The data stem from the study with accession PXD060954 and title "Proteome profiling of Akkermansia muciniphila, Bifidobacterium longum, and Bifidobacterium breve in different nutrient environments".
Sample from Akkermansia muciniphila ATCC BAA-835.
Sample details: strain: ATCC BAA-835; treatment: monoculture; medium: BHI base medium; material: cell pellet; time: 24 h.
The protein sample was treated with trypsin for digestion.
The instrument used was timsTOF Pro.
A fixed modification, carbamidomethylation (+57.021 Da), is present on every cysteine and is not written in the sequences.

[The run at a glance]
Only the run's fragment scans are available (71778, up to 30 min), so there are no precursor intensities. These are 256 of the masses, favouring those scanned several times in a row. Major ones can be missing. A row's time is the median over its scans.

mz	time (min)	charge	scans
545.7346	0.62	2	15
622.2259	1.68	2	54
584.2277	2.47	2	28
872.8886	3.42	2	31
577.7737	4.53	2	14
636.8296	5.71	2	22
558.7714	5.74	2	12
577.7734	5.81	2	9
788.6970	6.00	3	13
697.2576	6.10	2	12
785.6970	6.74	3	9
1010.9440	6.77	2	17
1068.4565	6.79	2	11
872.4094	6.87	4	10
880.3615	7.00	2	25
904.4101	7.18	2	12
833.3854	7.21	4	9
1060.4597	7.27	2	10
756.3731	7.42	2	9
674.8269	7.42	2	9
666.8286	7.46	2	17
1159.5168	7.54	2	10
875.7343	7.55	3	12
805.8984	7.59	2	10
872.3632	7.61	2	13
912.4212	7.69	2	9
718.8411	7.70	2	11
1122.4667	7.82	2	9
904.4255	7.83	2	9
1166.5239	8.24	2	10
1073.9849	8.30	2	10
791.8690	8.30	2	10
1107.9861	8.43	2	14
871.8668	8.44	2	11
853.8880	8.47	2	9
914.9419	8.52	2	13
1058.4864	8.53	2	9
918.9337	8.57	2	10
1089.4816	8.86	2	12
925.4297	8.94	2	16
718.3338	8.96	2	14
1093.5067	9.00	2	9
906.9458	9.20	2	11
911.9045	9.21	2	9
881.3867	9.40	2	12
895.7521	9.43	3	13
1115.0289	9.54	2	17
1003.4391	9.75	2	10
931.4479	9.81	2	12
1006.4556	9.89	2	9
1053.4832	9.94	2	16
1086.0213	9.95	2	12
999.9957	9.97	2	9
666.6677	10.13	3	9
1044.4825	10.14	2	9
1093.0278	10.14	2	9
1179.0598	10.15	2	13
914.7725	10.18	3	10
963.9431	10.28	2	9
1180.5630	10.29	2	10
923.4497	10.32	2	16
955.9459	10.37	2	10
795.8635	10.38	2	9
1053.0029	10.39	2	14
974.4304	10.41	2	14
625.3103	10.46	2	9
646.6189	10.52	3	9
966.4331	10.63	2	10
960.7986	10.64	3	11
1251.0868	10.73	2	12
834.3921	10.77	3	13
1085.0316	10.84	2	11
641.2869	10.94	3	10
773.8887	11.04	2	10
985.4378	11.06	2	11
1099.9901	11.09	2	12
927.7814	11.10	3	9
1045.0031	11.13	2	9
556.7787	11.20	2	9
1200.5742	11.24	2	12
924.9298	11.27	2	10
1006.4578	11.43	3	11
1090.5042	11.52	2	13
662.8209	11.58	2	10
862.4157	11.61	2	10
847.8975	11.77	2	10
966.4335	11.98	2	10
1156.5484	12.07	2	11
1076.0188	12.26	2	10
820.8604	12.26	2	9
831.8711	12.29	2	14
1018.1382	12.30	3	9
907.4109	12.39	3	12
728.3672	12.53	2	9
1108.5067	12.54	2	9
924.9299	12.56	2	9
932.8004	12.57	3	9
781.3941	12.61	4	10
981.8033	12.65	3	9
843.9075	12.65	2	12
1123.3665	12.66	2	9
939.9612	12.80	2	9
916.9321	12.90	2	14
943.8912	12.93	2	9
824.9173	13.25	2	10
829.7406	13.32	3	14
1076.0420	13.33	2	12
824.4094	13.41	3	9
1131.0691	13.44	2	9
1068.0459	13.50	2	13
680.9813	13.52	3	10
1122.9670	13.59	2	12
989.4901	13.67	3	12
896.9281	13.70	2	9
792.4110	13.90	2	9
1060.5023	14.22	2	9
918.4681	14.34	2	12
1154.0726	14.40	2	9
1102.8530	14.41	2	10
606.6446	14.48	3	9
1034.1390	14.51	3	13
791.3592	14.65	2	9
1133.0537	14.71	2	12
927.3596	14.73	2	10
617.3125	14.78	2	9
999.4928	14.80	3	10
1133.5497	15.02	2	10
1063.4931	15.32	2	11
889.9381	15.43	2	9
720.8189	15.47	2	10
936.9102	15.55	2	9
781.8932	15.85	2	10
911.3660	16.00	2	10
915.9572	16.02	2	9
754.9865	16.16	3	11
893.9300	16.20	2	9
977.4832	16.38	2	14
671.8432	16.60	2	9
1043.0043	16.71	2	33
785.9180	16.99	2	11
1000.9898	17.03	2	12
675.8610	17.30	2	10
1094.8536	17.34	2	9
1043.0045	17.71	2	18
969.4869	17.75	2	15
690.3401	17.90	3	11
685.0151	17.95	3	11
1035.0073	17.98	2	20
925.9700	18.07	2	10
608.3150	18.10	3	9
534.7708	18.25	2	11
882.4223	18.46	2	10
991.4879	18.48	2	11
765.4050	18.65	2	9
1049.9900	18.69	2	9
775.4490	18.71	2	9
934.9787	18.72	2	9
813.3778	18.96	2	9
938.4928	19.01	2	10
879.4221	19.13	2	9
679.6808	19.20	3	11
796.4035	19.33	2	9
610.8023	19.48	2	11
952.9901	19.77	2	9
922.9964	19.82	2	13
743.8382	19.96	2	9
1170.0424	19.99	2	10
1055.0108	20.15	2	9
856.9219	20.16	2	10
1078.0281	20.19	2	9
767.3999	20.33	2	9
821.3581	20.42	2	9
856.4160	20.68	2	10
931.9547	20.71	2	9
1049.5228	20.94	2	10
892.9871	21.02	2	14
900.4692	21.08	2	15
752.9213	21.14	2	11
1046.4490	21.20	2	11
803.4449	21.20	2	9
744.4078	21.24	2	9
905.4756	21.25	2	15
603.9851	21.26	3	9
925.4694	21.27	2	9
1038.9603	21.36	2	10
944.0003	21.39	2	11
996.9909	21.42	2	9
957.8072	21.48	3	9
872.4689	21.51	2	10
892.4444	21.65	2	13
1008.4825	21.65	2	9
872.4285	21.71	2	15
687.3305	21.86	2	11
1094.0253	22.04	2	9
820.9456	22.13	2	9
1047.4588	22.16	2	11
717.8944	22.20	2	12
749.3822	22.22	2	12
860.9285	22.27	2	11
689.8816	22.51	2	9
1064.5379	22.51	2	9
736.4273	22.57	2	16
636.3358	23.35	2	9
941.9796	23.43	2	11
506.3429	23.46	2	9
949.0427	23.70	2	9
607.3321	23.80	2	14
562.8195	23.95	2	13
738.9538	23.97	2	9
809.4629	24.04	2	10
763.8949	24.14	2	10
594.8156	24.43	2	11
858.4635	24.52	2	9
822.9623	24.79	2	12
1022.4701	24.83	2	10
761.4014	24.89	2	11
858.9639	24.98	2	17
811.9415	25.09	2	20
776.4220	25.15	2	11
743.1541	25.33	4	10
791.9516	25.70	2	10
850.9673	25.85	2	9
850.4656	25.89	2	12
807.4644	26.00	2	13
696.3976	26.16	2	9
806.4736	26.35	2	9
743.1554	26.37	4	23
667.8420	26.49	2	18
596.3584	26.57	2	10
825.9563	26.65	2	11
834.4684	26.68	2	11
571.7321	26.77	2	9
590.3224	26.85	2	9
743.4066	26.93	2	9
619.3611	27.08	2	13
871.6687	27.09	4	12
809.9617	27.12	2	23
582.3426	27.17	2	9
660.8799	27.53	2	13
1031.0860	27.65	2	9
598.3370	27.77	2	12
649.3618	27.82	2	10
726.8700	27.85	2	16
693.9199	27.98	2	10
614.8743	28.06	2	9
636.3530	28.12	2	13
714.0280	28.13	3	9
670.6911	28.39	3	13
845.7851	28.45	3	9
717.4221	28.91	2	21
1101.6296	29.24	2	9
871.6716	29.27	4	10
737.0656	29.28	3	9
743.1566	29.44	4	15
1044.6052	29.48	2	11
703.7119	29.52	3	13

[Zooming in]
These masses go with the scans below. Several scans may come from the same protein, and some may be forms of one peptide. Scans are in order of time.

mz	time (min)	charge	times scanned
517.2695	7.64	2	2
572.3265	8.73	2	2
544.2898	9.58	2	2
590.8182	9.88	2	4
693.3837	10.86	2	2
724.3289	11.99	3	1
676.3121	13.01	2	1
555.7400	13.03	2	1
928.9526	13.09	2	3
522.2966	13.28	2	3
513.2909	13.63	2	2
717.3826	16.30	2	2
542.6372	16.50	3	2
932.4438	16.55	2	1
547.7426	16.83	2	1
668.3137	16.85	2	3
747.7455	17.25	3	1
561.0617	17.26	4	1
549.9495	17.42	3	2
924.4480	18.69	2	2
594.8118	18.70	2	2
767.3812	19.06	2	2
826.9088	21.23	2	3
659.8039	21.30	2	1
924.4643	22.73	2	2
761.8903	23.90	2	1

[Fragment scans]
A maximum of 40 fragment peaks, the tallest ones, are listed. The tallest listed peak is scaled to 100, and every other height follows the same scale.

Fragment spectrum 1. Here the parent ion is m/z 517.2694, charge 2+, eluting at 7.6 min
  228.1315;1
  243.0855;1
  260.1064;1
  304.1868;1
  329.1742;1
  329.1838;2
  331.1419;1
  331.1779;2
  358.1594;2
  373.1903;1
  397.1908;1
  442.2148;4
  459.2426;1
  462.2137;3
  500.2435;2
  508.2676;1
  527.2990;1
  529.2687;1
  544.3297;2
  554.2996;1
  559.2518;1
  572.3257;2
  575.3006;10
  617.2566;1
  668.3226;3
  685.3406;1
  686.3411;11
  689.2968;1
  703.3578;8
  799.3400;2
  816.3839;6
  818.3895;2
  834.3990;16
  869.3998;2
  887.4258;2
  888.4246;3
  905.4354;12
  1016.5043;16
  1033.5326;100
Sequence: KAMQIDEAK - secure
Source protein: Trigger factor (tig, B2UQZ3)
Identified fragments: 329.1838 (y3-H2O), 331.1419 (internal AMQ), 331.1779 (b3), 358.1594 (internal IDE), 373.1903 (internal MQI), 462.2137 (y4), 508.2676 (parent-H2O++), 572.3257 (b5), 575.3006 (y5), 703.3578 (y6), 816.3839 (b7), 834.3990 (y7), 887.4258 (b8), 905.4354 (y8), 1033.5326 (parent)

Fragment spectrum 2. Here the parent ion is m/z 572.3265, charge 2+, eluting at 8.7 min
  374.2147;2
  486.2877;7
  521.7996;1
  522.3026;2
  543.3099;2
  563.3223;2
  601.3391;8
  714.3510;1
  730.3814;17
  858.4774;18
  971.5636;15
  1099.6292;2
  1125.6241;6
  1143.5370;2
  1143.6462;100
Sequence: TALKENLAQR - secure
Source protein: Trigger factor (tig, B2UQZ3)
Identified fragments: 374.2147 (y3), 486.2877 (y8++), 521.7996 (y9++), 543.3099 (b5), 563.3223 (parent-H2O++), 601.3391 (y5), 730.3814 (y6), 858.4774 (y7), 971.5636 (y8), 1143.6462 (parent)

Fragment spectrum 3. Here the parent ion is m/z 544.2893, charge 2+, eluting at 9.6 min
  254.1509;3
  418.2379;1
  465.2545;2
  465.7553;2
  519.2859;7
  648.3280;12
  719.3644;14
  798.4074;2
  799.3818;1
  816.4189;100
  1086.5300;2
Sequence: ASIPAETTAAR - secure
Source protein: Trigger factor (tig, B2UQZ3)
Identified fragments: 254.1509 (b3-H2O), 418.2379 (y4), 465.2545 (y9++), 519.2859 (y5), 648.3280 (y6), 719.3644 (y7), 798.4074 (y8-H2O), 816.4189 (y8)

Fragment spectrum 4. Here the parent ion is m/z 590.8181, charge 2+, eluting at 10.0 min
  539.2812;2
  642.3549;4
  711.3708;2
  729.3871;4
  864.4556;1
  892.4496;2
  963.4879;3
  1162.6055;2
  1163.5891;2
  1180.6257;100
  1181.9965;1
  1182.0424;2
Sequence: RASIVDSYAAK - probable
Source protein: Trigger factor (tig, B2UQZ3)
Identified fragments: 539.2812 (y5), 642.3549 (b6), 711.3708 (b7-H2O), 729.3871 (b7), 864.4556 (a8), 892.4496 (b8), 963.4879 (b9), 1180.6257 (parent)

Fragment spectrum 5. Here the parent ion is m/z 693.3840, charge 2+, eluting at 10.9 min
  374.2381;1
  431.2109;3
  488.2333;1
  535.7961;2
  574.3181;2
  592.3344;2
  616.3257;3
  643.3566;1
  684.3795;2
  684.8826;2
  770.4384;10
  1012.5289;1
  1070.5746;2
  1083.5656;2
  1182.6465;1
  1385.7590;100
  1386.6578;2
Sequence: TTLDGKPVAEAVGK - secure
Source protein: Trigger factor (tig, B2UQZ3)
Identified fragments: 374.2381 (y4), 431.2109 (b4), 488.2333 (b5), 535.7961 (y11++), 574.3181 (y6), 592.3344 (y12++), 616.3257 (b6), 684.3795 (parent-H2O++), 684.8826 (parent-H2O++ iso1), 770.4384 (y8), 1012.5289 (b10), 1070.5746 (y11), 1083.5656 (b11), 1182.6465 (b12), 1385.7590 (parent)

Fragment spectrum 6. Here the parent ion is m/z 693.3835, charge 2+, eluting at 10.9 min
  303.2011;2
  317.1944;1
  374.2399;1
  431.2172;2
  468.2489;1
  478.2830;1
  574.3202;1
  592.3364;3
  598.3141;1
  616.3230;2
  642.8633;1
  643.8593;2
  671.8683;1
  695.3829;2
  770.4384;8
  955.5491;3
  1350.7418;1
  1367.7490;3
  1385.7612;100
The same precursor as scan 5 and at about the same time. Shared peaks include that scan's b4, b6, y4, y6, y8 and y12++.
Sequence: TTLDGKPVAEAVGK - secure
Source protein: Trigger factor (tig, B2UQZ3)
Identified fragments: 303.2011 (y3), 374.2399 (y4), 431.2172 (b4), 478.2830 (y10++), 574.3202 (y6), 592.3364 (y12++), 598.3141 (b6-H2O), 616.3230 (b6), 642.8633 (y13++), 695.3829 (b7-H2O), 770.4384 (y8), 955.5491 (y10), 1385.7612 (parent)

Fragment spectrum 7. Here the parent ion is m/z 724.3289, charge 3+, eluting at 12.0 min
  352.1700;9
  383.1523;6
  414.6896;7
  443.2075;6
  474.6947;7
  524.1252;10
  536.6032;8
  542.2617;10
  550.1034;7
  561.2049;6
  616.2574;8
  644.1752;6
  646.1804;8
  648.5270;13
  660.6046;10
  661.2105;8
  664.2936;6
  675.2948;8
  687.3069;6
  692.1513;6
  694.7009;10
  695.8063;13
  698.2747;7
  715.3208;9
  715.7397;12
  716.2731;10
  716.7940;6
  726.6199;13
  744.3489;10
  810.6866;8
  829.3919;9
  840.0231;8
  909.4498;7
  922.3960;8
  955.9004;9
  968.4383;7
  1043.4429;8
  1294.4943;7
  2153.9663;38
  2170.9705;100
Sequence: FITMHNTENPSADAMQHAR - uncertain
Source protein: N-acetylmuramoyl-L-alanine amidase (Amuc_1244, B2URI4), if the peptide is right
Identified fragments: 414.6896 (y7++), 542.2617 (y10++), 744.3489 (b6), 955.9004 (y17++), 968.4383 (y9-H2O), 2170.9705 (parent)

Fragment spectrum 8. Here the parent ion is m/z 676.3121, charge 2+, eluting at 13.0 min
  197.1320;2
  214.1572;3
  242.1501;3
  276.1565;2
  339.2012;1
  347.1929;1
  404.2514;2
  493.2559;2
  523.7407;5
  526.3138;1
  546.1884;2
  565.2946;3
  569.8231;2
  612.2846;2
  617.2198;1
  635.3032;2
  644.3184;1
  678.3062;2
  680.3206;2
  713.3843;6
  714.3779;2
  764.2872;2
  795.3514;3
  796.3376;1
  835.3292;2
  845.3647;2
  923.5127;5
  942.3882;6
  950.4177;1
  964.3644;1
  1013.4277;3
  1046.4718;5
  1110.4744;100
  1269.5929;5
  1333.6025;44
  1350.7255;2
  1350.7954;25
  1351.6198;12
Sequence: QLPAM[Oxidation]DDAFAEK - secure
Source protein: Trigger factor (tig, B2UQZ3)
Identified fragments: 214.1572 (a2), 242.1501 (b2), 276.1565 (y2), 339.2012 (b3), 347.1929 (y3), 546.1884 (internal PAM[Oxidation]DD), 565.2946 (y5), 612.2846 (y11++), 617.2198 (internal PAM[Oxidation]DDA), 644.3184 (parent-CH4SO++), 680.3206 (y6), 795.3514 (y7), 942.3882 (y8), 1013.4277 (y9), 1110.4744 (y10), 1351.6198 (parent)

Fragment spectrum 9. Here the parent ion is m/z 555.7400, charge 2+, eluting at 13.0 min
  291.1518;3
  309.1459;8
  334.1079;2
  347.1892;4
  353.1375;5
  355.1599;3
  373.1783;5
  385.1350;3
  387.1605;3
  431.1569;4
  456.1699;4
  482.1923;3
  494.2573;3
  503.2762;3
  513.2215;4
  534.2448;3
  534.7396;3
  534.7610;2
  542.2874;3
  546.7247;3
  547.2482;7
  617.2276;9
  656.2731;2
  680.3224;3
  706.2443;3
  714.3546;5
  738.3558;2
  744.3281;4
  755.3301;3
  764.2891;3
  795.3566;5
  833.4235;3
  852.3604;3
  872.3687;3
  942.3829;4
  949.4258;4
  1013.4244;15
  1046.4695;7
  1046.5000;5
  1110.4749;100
Against scan 8, the neutral mass is about 241.14 Da lighter. The peaks in common include that scan's y3, y6, y7, y8 and y9.
Sequence: PAM[Oxidation]DDAFAEK - secure
Source protein: Trigger factor (tig, B2UQZ3)
Identified fragments: 347.1892 (y3), 431.1569 (b4), 494.2573 (y4), 617.2276 (b6), 680.3224 (y6), 764.2891 (b7), 795.3566 (y7), 942.3829 (y8), 949.4258 (y9-CH4SO), 1013.4244 (y9), 1110.4749 (parent)

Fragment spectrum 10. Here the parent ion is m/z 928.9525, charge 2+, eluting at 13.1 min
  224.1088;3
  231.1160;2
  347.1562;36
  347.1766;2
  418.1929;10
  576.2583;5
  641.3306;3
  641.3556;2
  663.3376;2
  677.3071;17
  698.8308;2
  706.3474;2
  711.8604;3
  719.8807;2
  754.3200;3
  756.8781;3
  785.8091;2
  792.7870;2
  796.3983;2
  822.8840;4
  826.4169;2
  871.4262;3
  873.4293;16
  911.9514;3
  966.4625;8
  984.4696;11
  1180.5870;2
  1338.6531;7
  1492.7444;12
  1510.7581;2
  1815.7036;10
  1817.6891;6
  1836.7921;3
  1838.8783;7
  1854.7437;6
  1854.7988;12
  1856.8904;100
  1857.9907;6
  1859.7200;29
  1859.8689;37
Sequence: VLPHESYSAPVTGTAPSGS - secure
Source protein: Alpha/beta hydrolase (Amuc_1511, B2ULE5)
Identified fragments: 347.1562 (y4), 418.1929 (y5), 576.2583 (y7), 641.3306 (b12++), 663.3376 (b6), 677.3071 (y8), 822.8840 (y17++), 826.4169 (b7), 873.4293 (y10), 966.4625 (b9-H2O), 984.4696 (b9), 1180.5870 (b11), 1338.6531 (b13), 1492.7444 (b15-H2O), 1510.7581 (b15), 1856.8904 (parent)

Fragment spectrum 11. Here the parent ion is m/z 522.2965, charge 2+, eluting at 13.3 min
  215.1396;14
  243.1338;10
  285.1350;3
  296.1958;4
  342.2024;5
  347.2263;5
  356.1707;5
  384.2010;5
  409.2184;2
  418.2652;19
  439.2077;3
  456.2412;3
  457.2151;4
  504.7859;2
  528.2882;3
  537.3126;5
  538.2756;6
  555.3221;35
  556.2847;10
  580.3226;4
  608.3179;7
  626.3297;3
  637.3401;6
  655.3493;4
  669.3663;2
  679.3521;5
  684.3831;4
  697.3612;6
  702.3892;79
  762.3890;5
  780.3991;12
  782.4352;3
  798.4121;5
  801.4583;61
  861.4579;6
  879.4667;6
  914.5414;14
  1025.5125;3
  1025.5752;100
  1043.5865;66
Sequence: ELVFHATVK - secure
Source protein: Trigger factor (tig, B2UQZ3)
Identified fragments: 215.1396 (a2), 243.1338 (b2), 285.1350 (internal FH), 342.2024 (b3), 347.2263 (y3), 356.1707 (internal FHA), 384.2010 (internal VFH), 409.2184 (internal HATV), 418.2652 (y4), 457.2151 (internal FHAT), 537.3126 (y5-H2O), 555.3221 (y5), 608.3179 (b5-H2O), 626.3297 (b5), 669.3663 (a6), 679.3521 (b6-H2O), 684.3831 (y6-H2O), 697.3612 (b6), 702.3892 (y6), 780.3991 (b7-H2O), 798.4121 (b7), 801.4583 (y7), 879.4667 (b8-H2O), 914.5414 (y8), 1043.5865 (parent)

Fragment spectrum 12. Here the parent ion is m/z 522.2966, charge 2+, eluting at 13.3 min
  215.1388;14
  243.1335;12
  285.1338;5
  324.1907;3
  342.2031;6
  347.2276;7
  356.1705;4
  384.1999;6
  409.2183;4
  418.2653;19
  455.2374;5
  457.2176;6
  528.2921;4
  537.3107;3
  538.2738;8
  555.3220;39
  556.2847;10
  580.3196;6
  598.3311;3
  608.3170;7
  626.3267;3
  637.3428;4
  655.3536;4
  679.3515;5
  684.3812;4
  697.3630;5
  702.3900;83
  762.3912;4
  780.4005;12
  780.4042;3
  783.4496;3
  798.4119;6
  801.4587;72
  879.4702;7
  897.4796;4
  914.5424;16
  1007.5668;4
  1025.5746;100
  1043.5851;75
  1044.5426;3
Same precursor as scan 11 and at about the same time. Shared peaks include that scan's b6, b7, y3, y4, y5, y6, y7 and y8.
Sequence: ELVFHATVK - secure
Source protein: Trigger factor (tig, B2UQZ3)
Identified fragments: 215.1388 (a2), 243.1335 (b2), 285.1338 (internal FH), 324.1907 (b3-H2O), 342.2031 (b3), 347.2276 (y3), 356.1705 (internal FHA), 384.1999 (internal VFH), 409.2183 (internal HATV), 418.2653 (y4), 455.2374 (internal VFHA), 457.2176 (internal FHAT), 537.3107 (y5-H2O), 555.3220 (y5), 598.3311 (a5), 608.3170 (b5-H2O), 626.3267 (b5), 679.3515 (b6-H2O), 684.3812 (y6-H2O), 697.3630 (b6), 702.3900 (y6), 780.4042 (b7-H2O), 783.4496 (y7-H2O), 798.4119 (b7), 801.4587 (y7), 879.4702 (b8-H2O), 897.4796 (b8), 914.5424 (y8), 1043.5851 (parent)

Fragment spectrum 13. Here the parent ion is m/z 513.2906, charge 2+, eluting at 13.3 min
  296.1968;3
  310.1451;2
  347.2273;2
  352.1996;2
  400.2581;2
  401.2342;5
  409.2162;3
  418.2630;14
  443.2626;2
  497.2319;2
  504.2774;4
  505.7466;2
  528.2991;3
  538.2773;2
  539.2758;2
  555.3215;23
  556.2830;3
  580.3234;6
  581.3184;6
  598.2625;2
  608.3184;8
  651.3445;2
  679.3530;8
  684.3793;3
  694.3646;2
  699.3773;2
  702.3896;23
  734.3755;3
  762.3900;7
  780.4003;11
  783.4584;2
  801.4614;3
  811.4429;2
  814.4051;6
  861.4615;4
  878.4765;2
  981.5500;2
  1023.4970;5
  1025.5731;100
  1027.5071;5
Relative to scan 11, the neutral mass is about 18.01 Da lighter. The peaks in common include scan 11's y3, y4, y5, y6 and y7. Shifted by that mass: scan 11's b5 to 608.3184, b6 to 679.3530, b7 to 780.4003.
Sequence: [Glu->pyro-Glu]-ELVFHATVK - favoured
Source protein: Trigger factor (tig, B2UQZ3), if the peptide is right
Identified fragments: 296.1968 (a3), 347.2273 (y3), 400.2581 (y4-H2O), 401.2342 (y7++), 409.2162 (internal HATV), 418.2630 (y4), 555.3215 (y5), 580.3234 (a5), 608.3184 (b5), 679.3530 (b6), 684.3793 (y6-H2O), 702.3896 (y6), 762.3900 (b7-H2O), 780.4003 (b7), 801.4614 (y7), 861.4615 (b8-H2O), 1025.5731 (parent)

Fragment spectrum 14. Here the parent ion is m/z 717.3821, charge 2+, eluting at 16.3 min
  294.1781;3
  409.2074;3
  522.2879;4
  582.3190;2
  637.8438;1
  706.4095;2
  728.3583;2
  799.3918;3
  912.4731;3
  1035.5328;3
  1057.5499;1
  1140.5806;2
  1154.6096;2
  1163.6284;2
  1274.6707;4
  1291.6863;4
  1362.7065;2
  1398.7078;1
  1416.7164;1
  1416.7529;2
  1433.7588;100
Sequence: AAQKDDVAIIDFK - secure
Source protein: Trigger factor (tig, B2UQZ3)
Identified fragments: 294.1781 (y2), 409.2074 (y3), 522.2879 (y4), 582.3190 (y10++), 637.8438 (y11-NH3++), 706.4095 (y6), 728.3583 (b7), 799.3918 (b8), 912.4731 (b9), 1035.5328 (y9), 1140.5806 (b11), 1163.6284 (y10), 1274.6707 (y11-NH3), 1291.6863 (y11), 1362.7065 (y12), 1433.7588 (parent)

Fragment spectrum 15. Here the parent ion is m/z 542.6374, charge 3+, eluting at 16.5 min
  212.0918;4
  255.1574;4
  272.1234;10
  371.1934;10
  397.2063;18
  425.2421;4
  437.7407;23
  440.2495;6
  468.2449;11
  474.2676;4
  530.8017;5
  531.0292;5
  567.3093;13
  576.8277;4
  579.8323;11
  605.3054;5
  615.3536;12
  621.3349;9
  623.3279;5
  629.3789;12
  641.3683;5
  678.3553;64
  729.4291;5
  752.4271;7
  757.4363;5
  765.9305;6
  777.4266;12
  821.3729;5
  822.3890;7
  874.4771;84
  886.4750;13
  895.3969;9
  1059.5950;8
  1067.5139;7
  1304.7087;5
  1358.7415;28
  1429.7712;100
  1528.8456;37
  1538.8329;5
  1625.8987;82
Sequence: PVAEAVGKPVGFLEGR - secure
Source protein: Trigger factor (tig, B2UQZ3)
Identified fragments: 272.1234 (internal AEA), 371.1934 (internal VAEA), 397.2063 (b4), 425.2421 (b9++), 437.7407 (y8++), 440.2495 (a5), 468.2449 (b5), 474.2676 (y4), 567.3093 (b6), 576.8277 (b12++), 579.8323 (y11++), 615.3536 (y12++), 621.3349 (y5), 678.3553 (y6), 752.4271 (b8), 777.4266 (y7), 874.4771 (y8), 1059.5950 (y10), 1358.7415 (y13), 1429.7712 (y14), 1528.8456 (y15), 1625.8987 (parent)

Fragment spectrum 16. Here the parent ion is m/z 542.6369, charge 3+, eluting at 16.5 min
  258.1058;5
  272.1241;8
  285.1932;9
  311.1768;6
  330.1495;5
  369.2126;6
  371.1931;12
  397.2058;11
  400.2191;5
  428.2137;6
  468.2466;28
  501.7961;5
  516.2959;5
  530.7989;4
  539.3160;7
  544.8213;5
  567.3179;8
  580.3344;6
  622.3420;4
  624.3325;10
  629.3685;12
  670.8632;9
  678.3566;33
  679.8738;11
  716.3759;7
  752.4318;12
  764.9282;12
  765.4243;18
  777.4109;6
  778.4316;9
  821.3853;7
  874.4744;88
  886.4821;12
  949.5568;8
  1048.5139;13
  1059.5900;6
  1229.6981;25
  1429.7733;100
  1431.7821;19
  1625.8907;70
The same precursor as scan 15 and at about the same time. Recurring here: that scan's b5, b6, b8, y6, y7, y8, y10 and y14.
Sequence: PVAEAVGKPVGFLEGR - secure
Source protein: Trigger factor (tig, B2UQZ3)
Identified fragments: 272.1241 (internal AEA), 285.1932 (internal VGK), 311.1768 (y5++), 369.2126 (a4), 371.1931 (internal VAEA), 397.2058 (b4), 468.2466 (b5), 501.7961 (y9++), 539.3160 (a6), 567.3179 (b6), 624.3325 (b7), 670.8632 (y13-H2O++), 678.3566 (y6), 679.8738 (y13++), 752.4318 (b8), 764.9282 (y15++), 765.4243 (y15++ iso1), 777.4109 (y7), 874.4744 (y8), 1059.5900 (y10), 1229.6981 (y12), 1429.7733 (y14), 1625.8907 (parent)

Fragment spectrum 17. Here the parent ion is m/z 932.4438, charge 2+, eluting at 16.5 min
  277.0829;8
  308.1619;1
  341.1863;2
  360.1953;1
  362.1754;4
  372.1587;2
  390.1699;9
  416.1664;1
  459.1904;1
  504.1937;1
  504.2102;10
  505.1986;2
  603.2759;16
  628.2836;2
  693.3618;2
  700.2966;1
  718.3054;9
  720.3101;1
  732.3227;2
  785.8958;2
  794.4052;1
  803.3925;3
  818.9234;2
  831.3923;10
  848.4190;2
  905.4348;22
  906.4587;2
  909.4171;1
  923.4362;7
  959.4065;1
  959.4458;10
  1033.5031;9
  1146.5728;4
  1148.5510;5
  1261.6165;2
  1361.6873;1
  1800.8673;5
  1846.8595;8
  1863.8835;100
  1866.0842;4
Sequence: M[Oxidation]EINVDIQPDCTATLK - secure
Source protein: Trigger factor (tig, B2UQZ3)
Identified fragments: 277.0829 (b2), 362.1754 (a3), 372.1587 (b3-H2O), 390.1699 (b3), 504.2102 (b4), 603.2759 (b5), 693.3618 (y6), 700.2966 (b6-H2O), 718.3054 (b6), 785.8958 (y14-NH3++), 794.4052 (y14++), 803.3925 (a7), 831.3923 (b7), 905.4348 (y8), 923.4362 (parent-H2O++), 959.4458 (b8), 1033.5031 (y9), 1146.5728 (y10), 1261.6165 (y11), 1863.8835 (parent)

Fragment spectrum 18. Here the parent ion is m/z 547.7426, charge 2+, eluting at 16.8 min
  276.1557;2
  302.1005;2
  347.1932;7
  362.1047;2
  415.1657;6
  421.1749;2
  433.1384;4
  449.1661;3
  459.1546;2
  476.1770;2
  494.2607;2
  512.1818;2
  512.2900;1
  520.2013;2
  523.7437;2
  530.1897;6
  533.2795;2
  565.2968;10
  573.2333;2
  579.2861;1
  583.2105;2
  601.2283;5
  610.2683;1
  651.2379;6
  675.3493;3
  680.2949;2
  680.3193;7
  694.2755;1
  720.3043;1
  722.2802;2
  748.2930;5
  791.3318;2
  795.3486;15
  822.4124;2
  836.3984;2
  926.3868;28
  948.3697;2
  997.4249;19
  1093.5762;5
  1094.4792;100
Against scan 9, this peptide measures about 15.99 Da lighter. Recurring here: scan 9's y3, y4, y6 and y7. Shifted by that mass: that scan's b4 to 415.1657, b6 to 601.2283, b7 to 748.2930, y8 to 926.3868, y9 to 997.4249.
Sequence: PAMDDAFAEK - secure
Source protein: Trigger factor (tig, B2UQZ3)
Identified fragments: 276.1557 (y2), 347.1932 (y3), 415.1657 (b4), 433.1384 (internal AMDD), 449.1661 (internal DDAF), 494.2607 (y4), 512.1818 (b5-H2O), 530.1897 (b5), 565.2968 (y5), 573.2333 (a6), 583.2105 (b6-H2O), 601.2283 (b6), 680.3193 (y6), 720.3043 (a7), 748.2930 (b7), 795.3486 (y7), 926.3868 (y8), 948.3697 (b9), 997.4249 (y9), 1094.4792 (parent)

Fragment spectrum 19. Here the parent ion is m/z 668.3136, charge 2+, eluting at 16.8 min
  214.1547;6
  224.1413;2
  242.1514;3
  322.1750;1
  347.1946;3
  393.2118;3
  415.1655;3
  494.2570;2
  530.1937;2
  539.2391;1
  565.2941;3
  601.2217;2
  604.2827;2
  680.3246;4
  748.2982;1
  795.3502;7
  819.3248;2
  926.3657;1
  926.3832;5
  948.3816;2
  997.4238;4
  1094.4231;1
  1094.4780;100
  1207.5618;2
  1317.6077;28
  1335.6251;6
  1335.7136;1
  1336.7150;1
Compared with scan 8, the neutral mass is about 16.00 Da lighter. The peaks in common include that scan's b2, y3, y5, y6 and y7. Shifted by that mass, divided by the ion's charge: that scan's y8 to 926.3832, y9 to 997.4238, y10 to 1094.4780, y11++ to 604.2827.
Sequence: QLPAMDDAFAEK - secure
Source protein: Trigger factor (tig, B2UQZ3)
Identified fragments: 214.1547 (a2), 224.1413 (b2-H2O), 242.1514 (b2), 322.1750 (b3-NH3), 347.1946 (y3), 393.2118 (b4-NH3), 415.1655 (internal PAMD), 494.2570 (y4), 539.2391 (y10-NH3++), 565.2941 (y5), 604.2827 (y11++), 680.3246 (y6), 795.3502 (y7), 926.3832 (y8), 997.4238 (y9), 1094.4780 (y10), 1207.5618 (y11), 1335.6251 (parent)

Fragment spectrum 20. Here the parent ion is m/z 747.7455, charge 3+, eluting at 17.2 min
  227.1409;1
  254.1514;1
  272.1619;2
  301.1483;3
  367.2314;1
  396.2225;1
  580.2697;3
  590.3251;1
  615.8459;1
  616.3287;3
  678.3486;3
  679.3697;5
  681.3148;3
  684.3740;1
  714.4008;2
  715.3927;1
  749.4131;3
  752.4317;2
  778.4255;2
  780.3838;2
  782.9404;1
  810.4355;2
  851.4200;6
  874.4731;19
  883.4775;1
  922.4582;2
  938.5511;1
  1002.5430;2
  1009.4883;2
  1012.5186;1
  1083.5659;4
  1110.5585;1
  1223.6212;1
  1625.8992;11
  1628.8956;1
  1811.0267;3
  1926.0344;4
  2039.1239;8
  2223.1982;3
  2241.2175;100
Relative to scan 15, the neutral mass is about 615.32 Da heavier. Shared peaks include that scan's y6 and y8. Shifted by that mass: that scan's b4 to 1012.5186 (b10 here), b5 to 1083.5659 (b11 here).
Sequence: TTLDGKPVAEAVGKPVGFLEGR - probable
Source protein: Trigger factor (tig, B2UQZ3)
Identified fragments: 254.1514 (internal PVG), 301.1483 (internal DGK), 616.3287 (b6), 678.3486 (y6), 684.3740 (b14++), 715.3927 (y14++), 874.4731 (y8), 883.4775 (b9), 1012.5186 (b10), 1083.5659 (b11), 1625.8992 (y16), 1811.0267 (y18), 1926.0344 (y19), 2039.1239 (y20), 2241.2175 (parent)

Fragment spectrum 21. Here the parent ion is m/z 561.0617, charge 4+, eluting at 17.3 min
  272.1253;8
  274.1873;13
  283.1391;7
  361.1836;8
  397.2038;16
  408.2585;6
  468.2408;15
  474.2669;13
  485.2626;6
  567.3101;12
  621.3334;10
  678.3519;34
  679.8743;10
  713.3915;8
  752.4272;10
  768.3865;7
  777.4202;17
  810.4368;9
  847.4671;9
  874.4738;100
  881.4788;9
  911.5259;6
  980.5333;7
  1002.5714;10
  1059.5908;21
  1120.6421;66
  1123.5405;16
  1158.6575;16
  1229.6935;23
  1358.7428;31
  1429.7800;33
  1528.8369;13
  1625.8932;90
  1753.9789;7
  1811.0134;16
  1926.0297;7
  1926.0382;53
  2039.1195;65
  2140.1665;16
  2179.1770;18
Same neutral mass as scan 20, in a different charge state and at about the same time. The peaks in common include scan 20's y6, y8, y16, y18, y19 and y20.
Sequence: TTLDGKPVAEAVGKPVGFLEGR - secure
Source protein: Trigger factor (tig, B2UQZ3)
Identified fragments: 272.1253 (internal AEA), 361.1836 (y3), 397.2038 (internal PVAE), 468.2408 (internal PVAEA), 474.2669 (y4), 567.3101 (internal PVAEAV), 621.3334 (y5), 678.3519 (y6), 679.8743 (y13++), 777.4202 (y7), 874.4738 (y8), 1002.5714 (y9), 1059.5908 (y10), 1158.6575 (y11), 1229.6935 (y12), 1358.7428 (y13), 1429.7800 (y14), 1528.8369 (y15), 1625.8932 (y16), 1753.9789 (y17), 1811.0134 (y18), 1926.0382 (y19), 2039.1195 (y20), 2140.1665 (y21)

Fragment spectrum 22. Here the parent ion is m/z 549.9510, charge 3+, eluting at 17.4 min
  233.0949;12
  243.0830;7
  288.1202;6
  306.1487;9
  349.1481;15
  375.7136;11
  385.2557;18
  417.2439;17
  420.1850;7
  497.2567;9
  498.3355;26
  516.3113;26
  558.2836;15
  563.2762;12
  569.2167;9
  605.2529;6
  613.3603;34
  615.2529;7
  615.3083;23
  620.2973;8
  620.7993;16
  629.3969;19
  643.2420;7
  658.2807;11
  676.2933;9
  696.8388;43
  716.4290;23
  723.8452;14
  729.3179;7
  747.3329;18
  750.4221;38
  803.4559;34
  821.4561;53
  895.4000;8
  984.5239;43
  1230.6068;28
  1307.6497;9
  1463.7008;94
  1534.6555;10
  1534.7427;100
Sequence: LAAYNMYAHDIPLR - probable
Source protein: N-acetylmuramoyl-L-alanine amidase (Amuc_1244, B2URI4)
Identified fragments: 349.1481 (internal AYN), 375.7136 (y6++), 385.2557 (y3), 420.1850 (internal AAYN), 498.3355 (y4), 558.2836 (y9++), 613.3603 (y5), 615.3083 (y10++), 696.8388 (y11++), 723.8452 (y12-NH3++), 750.4221 (y6), 803.4559 (y7-H2O), 821.4561 (y7), 984.5239 (y8), 1463.7008 (y12), 1534.7427 (y13)

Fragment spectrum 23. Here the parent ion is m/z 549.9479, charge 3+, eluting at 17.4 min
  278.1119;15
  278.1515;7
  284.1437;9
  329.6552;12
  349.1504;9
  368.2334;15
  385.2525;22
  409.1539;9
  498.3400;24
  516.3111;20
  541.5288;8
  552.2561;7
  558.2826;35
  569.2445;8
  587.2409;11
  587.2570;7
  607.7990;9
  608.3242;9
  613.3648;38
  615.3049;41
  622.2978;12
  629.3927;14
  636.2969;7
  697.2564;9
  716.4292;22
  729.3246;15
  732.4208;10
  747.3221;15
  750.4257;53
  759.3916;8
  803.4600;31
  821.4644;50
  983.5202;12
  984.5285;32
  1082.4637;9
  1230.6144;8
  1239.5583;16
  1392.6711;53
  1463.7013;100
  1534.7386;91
Same precursor as scan 22 and at about the same time. Recurring here: that scan's y5, y6, y7, y8, y9++, y10++, y12 and y13.
Sequence: LAAYNMYAHDIPLR - secure
Source protein: N-acetylmuramoyl-L-alanine amidase (Amuc_1244, B2URI4)
Identified fragments: 278.1119 (internal YN), 349.1504 (internal AYN), 368.2334 (y3-NH3), 385.2525 (y3), 409.1539 (internal YNM), 498.3400 (y4), 558.2826 (y9++), 613.3648 (y5), 615.3049 (y10++), 732.4208 (y6-H2O), 750.4257 (y6), 803.4600 (y7-H2O), 821.4644 (y7), 984.5285 (y8), 1392.6711 (y11), 1463.7013 (y12), 1534.7386 (y13)

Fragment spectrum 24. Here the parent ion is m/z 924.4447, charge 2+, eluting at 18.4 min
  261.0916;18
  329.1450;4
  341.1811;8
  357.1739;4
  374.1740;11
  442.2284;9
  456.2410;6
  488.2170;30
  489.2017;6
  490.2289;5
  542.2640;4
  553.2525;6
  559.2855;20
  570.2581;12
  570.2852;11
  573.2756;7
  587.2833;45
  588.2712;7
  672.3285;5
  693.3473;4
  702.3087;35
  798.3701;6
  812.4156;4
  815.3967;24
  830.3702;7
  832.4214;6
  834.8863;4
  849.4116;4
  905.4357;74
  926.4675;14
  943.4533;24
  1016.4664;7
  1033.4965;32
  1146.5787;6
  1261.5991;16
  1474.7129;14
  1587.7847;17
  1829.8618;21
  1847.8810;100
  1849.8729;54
Compared with scan 17, the neutral mass is about 16.00 Da lighter. Recurring here: that scan's y6, y8, y9, y10 and y11. Moved by the same mass: that scan's b2 to 261.0916, b3 to 374.1740, b4 to 488.2170, b5 to 587.2833, b6 to 702.3087.
Sequence: MEINVDIQPDCTATLK - secure
Source protein: Trigger factor (tig, B2UQZ3)
Identified fragments: 261.0916 (b2), 329.1450 (internal NVD), 357.1739 (internal EIN), 374.1740 (b3), 442.2284 (internal INVD), 456.2410 (internal EINV), 488.2170 (b4), 559.2855 (a5), 570.2581 (b5-NH3), 587.2833 (b5), 672.3285 (y12-NH3++), 693.3473 (y6), 702.3087 (b6), 798.3701 (b7-NH3), 815.3967 (b7), 905.4357 (y8), 943.4533 (b8), 1016.4664 (y9-NH3), 1033.4965 (y9), 1146.5787 (y10), 1261.5991 (y11), 1474.7129 (y13), 1587.7847 (y14), 1847.8810 (parent)

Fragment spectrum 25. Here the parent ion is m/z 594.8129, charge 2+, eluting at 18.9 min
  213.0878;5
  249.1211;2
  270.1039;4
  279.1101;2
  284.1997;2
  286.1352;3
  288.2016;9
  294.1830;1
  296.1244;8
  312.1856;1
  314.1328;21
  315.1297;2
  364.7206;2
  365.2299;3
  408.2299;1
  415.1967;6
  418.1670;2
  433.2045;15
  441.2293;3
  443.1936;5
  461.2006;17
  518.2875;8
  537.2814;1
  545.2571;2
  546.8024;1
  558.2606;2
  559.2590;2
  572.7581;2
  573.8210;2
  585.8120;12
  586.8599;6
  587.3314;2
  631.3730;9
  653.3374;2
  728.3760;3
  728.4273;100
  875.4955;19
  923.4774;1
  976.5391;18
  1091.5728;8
Sequence: PDTFPITELR - secure
Source protein: Trigger factor (tig, B2UQZ3)
Identified fragments: 213.0878 (b2), 249.1211 (internal TF), 286.1352 (a3), 288.2016 (y2), 296.1244 (b3-H2O), 314.1328 (b3), 364.7206 (y6++), 433.2045 (a4), 441.2293 (internal PITE), 443.1936 (b4-H2O), 461.2006 (b4), 518.2875 (y4), 537.2814 (y9-H2O++), 558.2606 (b5), 585.8120 (parent-H2O++), 631.3730 (y5), 653.3374 (b6-H2O), 728.4273 (y6), 875.4955 (y7), 976.5391 (y8), 1091.5728 (y9)

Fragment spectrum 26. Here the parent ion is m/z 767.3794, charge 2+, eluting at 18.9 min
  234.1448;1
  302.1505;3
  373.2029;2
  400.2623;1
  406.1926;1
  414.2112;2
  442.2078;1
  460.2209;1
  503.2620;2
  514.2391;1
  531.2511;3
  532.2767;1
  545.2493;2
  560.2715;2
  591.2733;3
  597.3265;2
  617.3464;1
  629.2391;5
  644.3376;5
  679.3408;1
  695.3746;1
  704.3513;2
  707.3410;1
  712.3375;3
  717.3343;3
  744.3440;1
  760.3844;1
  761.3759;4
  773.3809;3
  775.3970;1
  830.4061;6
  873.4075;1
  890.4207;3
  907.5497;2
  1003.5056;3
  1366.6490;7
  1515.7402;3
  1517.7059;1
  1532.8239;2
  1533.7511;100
Sequence: PGFASALEGLNAGDSK - secure
Source protein: Trigger factor (tig, B2UQZ3)
Identified fragments: 234.1448 (y2), 302.1505 (b3), 406.1926 (y4), 442.2078 (b5-H2O), 460.2209 (b5), 503.2620 (a6), 531.2511 (b6), 591.2733 (y6), 644.3376 (b7), 704.3513 (y7), 744.3440 (y8-NH3), 761.3759 (y8), 773.3809 (b8), 830.4061 (b9), 873.4075 (y9-NH3), 890.4207 (y9), 1003.5056 (y10), 1533.7511 (parent)

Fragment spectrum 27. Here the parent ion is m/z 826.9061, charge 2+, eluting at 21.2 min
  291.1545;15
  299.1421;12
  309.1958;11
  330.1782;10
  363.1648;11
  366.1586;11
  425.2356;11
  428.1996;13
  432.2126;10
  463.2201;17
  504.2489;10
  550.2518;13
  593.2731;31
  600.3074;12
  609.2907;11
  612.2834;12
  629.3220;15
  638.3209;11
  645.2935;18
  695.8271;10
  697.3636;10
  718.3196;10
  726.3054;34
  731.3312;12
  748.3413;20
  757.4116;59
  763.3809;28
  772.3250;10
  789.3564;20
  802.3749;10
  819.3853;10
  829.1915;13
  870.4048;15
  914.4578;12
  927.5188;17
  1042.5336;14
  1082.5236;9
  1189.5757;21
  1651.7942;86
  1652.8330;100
Sequence: AGFSTFDVAPVDDALK - probable
Source protein: Alpha/beta hydrolase (Amuc_1511, B2ULE5)
Identified fragments: 363.1648 (b4), 463.2201 (internal TFDV), 593.2731 (b6-H2O), 726.3054 (b7), 757.4116 (y7), 927.5188 (y9), 1042.5336 (y10)

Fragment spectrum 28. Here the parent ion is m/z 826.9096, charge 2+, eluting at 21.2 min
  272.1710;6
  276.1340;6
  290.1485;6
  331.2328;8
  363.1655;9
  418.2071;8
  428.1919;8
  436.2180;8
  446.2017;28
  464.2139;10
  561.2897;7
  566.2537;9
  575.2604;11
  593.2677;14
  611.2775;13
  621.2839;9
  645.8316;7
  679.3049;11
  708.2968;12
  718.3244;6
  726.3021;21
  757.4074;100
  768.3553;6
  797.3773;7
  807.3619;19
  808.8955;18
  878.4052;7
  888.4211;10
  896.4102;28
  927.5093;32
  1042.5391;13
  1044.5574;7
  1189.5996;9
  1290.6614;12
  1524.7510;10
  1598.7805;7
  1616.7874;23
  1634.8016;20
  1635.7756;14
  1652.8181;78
Same precursor as scan 27 and at about the same time. Recurring here: that scan's b4, b7, y7, y9 and y10.
Sequence: AGFSTFDVAPVDDALK - secure
Source protein: Alpha/beta hydrolase (Amuc_1511, B2ULE5)
Identified fragments: 276.1340 (b3), 331.2328 (y3), 363.1655 (b4), 436.2180 (a5), 446.2017 (b5-H2O), 464.2139 (b5), 561.2897 (y5), 593.2677 (b6-H2O), 611.2775 (b6), 645.8316 (y12++), 708.2968 (b7-H2O), 726.3021 (b7), 757.4074 (y7), 807.3619 (b8-H2O), 878.4052 (b9-H2O), 896.4102 (b9), 927.5093 (y9), 1042.5391 (y10), 1189.5996 (y11), 1290.6614 (y12), 1524.7510 (y14), 1652.8181 (parent)

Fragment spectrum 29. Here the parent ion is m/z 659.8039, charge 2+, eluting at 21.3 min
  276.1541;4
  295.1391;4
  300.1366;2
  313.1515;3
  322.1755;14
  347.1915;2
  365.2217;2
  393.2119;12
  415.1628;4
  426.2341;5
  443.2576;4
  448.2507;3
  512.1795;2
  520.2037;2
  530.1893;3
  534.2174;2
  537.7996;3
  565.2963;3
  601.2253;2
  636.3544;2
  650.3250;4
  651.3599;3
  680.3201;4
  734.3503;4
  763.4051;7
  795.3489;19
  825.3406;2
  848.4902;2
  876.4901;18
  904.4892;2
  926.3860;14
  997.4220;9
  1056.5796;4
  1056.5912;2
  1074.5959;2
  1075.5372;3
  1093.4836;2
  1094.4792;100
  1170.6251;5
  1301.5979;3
Relative to scan 19, this peptide measures about 17.02 Da lighter. Recurring here: scan 19's y3, y5, y6, y7, y8, y9 and y10.
Sequence: [Gln->pyro-Glu]-QLPAMDDAFAEK - secure
Source protein: Trigger factor (tig, B2UQZ3)
Identified fragments: 276.1541 (y2), 300.1366 (internal PAM), 322.1755 (b3), 347.1915 (y3), 393.2119 (b4), 415.1628 (internal PAMD), 530.1893 (internal PAMDD), 565.2963 (y5), 601.2253 (internal PAMDDA), 680.3201 (y6), 795.3489 (y7), 825.3406 (b8), 926.3860 (y8), 997.4220 (y9), 1094.4792 (y10)

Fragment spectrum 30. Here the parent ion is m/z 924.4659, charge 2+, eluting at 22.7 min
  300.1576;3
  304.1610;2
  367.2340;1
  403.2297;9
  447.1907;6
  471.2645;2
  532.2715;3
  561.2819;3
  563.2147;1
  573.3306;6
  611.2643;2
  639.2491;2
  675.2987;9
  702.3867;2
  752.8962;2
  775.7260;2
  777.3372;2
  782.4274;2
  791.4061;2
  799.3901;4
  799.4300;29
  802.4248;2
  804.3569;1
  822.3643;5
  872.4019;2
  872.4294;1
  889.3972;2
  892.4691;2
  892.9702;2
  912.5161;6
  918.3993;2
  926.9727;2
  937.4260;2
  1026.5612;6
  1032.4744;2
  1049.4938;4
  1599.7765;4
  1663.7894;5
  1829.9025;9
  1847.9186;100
Sequence: LADM[Oxidation]LDFNLPEAVVER - secure
Source protein: Trigger factor (tig, B2UQZ3)
Identified fragments: 300.1576 (b3), 304.1610 (y2), 403.2297 (y3), 447.1907 (b4), 573.3306 (y5), 675.2987 (b6), 702.3867 (y6), 799.4300 (y7), 804.3569 (b7-H2O), 822.3643 (b7), 892.4691 (parent-CH4SO++), 892.9702 (parent-CH4SO++ iso1), 912.5161 (y8), 918.3993 (b8-H2O), 1026.5612 (y9), 1032.4744 (b9-NH3), 1049.4938 (b9), 1663.7894 (y14), 1847.9186 (parent)

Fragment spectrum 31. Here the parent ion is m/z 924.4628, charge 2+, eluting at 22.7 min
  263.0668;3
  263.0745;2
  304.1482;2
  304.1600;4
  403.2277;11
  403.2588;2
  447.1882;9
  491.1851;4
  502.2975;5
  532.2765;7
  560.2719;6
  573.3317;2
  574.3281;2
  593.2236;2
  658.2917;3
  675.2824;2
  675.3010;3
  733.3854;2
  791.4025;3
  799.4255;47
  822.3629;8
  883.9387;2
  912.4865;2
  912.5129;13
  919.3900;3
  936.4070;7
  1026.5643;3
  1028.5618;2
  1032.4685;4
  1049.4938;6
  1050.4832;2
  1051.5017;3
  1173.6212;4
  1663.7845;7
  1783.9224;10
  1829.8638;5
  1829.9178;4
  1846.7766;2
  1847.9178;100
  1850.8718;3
Same precursor as scan 30 and at about the same time. Shared peaks include scan 30's b7, b9, y2, y3, y5, y7, y8 and y14.
Sequence: LADM[Oxidation]LDFNLPEAVVER - secure
Source protein: Trigger factor (tig, B2UQZ3)
Identified fragments: 263.0668 (internal DM[Oxidation]), 304.1600 (y2), 403.2277 (y3), 447.1882 (b4), 502.2975 (y4), 532.2765 (a5), 560.2719 (b5), 573.3317 (y5), 675.3010 (b6), 799.4255 (y7), 822.3629 (b7), 912.5129 (y8), 919.3900 (b8-NH3), 936.4070 (b8), 1032.4685 (b9-NH3), 1049.4938 (b9), 1173.6212 (y10), 1663.7845 (y14), 1847.9178 (parent)

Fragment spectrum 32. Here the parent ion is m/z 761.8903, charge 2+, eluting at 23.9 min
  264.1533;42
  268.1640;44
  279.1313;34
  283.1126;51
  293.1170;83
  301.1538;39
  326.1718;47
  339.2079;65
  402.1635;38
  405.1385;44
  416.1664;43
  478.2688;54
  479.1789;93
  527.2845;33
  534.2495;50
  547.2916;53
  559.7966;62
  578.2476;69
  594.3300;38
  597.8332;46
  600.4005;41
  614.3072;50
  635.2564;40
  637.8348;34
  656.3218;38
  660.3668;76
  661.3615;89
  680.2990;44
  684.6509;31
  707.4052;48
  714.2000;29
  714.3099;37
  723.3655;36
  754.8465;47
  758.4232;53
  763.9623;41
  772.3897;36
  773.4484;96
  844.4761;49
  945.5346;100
Sequence: EYADVTALLDAVSR - secure
Source protein: Alpha/beta hydrolase (Amuc_1511, B2ULE5)
Identified fragments: 293.1170 (b2), 479.1789 (b4), 547.2916 (y5), 578.2476 (b5), 660.3668 (y6), 773.4484 (y7), 844.4761 (y8), 945.5346 (y9)

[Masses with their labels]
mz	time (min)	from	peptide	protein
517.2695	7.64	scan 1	KAMQIDEAK	tig
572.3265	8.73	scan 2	TALKENLAQR	tig
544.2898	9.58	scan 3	ASIPAETTAAR	tig
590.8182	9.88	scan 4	RASIVDSYAAK	tig
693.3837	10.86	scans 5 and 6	TTLDGKPVAEAVGK	tig
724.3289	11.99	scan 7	FITMHNTENPSADAMQHAR (uncertain)	N-acetylmuramoyl-L-alanine amidase (B2URI4), if the peptide is right
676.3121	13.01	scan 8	QLPAM[Oxidation]DDAFAEK	tig
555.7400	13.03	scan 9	PAM[Oxidation]DDAFAEK	tig
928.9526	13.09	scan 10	VLPHESYSAPVTGTAPSGS	Alpha/beta hydrolase (B2ULE5)
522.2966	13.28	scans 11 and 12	ELVFHATVK	tig
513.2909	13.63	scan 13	[Glu->pyro-Glu]-ELVFHATVK (uncertain)	tig, if the peptide is right
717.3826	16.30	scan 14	AAQKDDVAIIDFK	tig
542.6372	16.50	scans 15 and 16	PVAEAVGKPVGFLEGR	tig
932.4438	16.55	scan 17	M[Oxidation]EINVDIQPDCTATLK	tig
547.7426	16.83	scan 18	PAMDDAFAEK	tig
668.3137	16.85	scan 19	QLPAMDDAFAEK	tig
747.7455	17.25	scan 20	TTLDGKPVAEAVGKPVGFLEGR	tig
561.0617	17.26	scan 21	TTLDGKPVAEAVGKPVGFLEGR	tig
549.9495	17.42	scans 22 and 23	LAAYNMYAHDIPLR	N-acetylmuramoyl-L-alanine amidase (B2URI4)
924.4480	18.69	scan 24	MEINVDIQPDCTATLK	tig
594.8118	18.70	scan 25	PDTFPITELR	tig
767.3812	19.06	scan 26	PGFASALEGLNAGDSK	tig
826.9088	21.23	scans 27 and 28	AGFSTFDVAPVDDALK	Alpha/beta hydrolase (B2ULE5)
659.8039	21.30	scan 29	[Gln->pyro-Glu]-QLPAMDDAFAEK	tig
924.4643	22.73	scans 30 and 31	LADM[Oxidation]LDFNLPEAVVER	tig
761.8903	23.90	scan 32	EYADVTALLDAVSR	Alpha/beta hydrolase (B2ULE5)

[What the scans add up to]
- Scans 1, 2, 3, 4, 5, 6, 8, 9, 11, 12, 14, 15, 16, 17, 18, 19, 20, 21, 24, 25, 26, 29, 30 and 31: 15 peptides of Trigger factor (tig, B2UQZ3). These scans cover residues 1-38, 157-191, 205-220, 227-236, 239-247, 253-264, 276-294 and 302-317 of its 436 residues. Scan 13 may belong here too.
- Scans 10, 27, 28 and 32: 3 peptides of Alpha/beta hydrolase (Amuc_1511, B2ULE5). These scans cover residues 152-165, 239-254 and 352-370 of its 370 residues.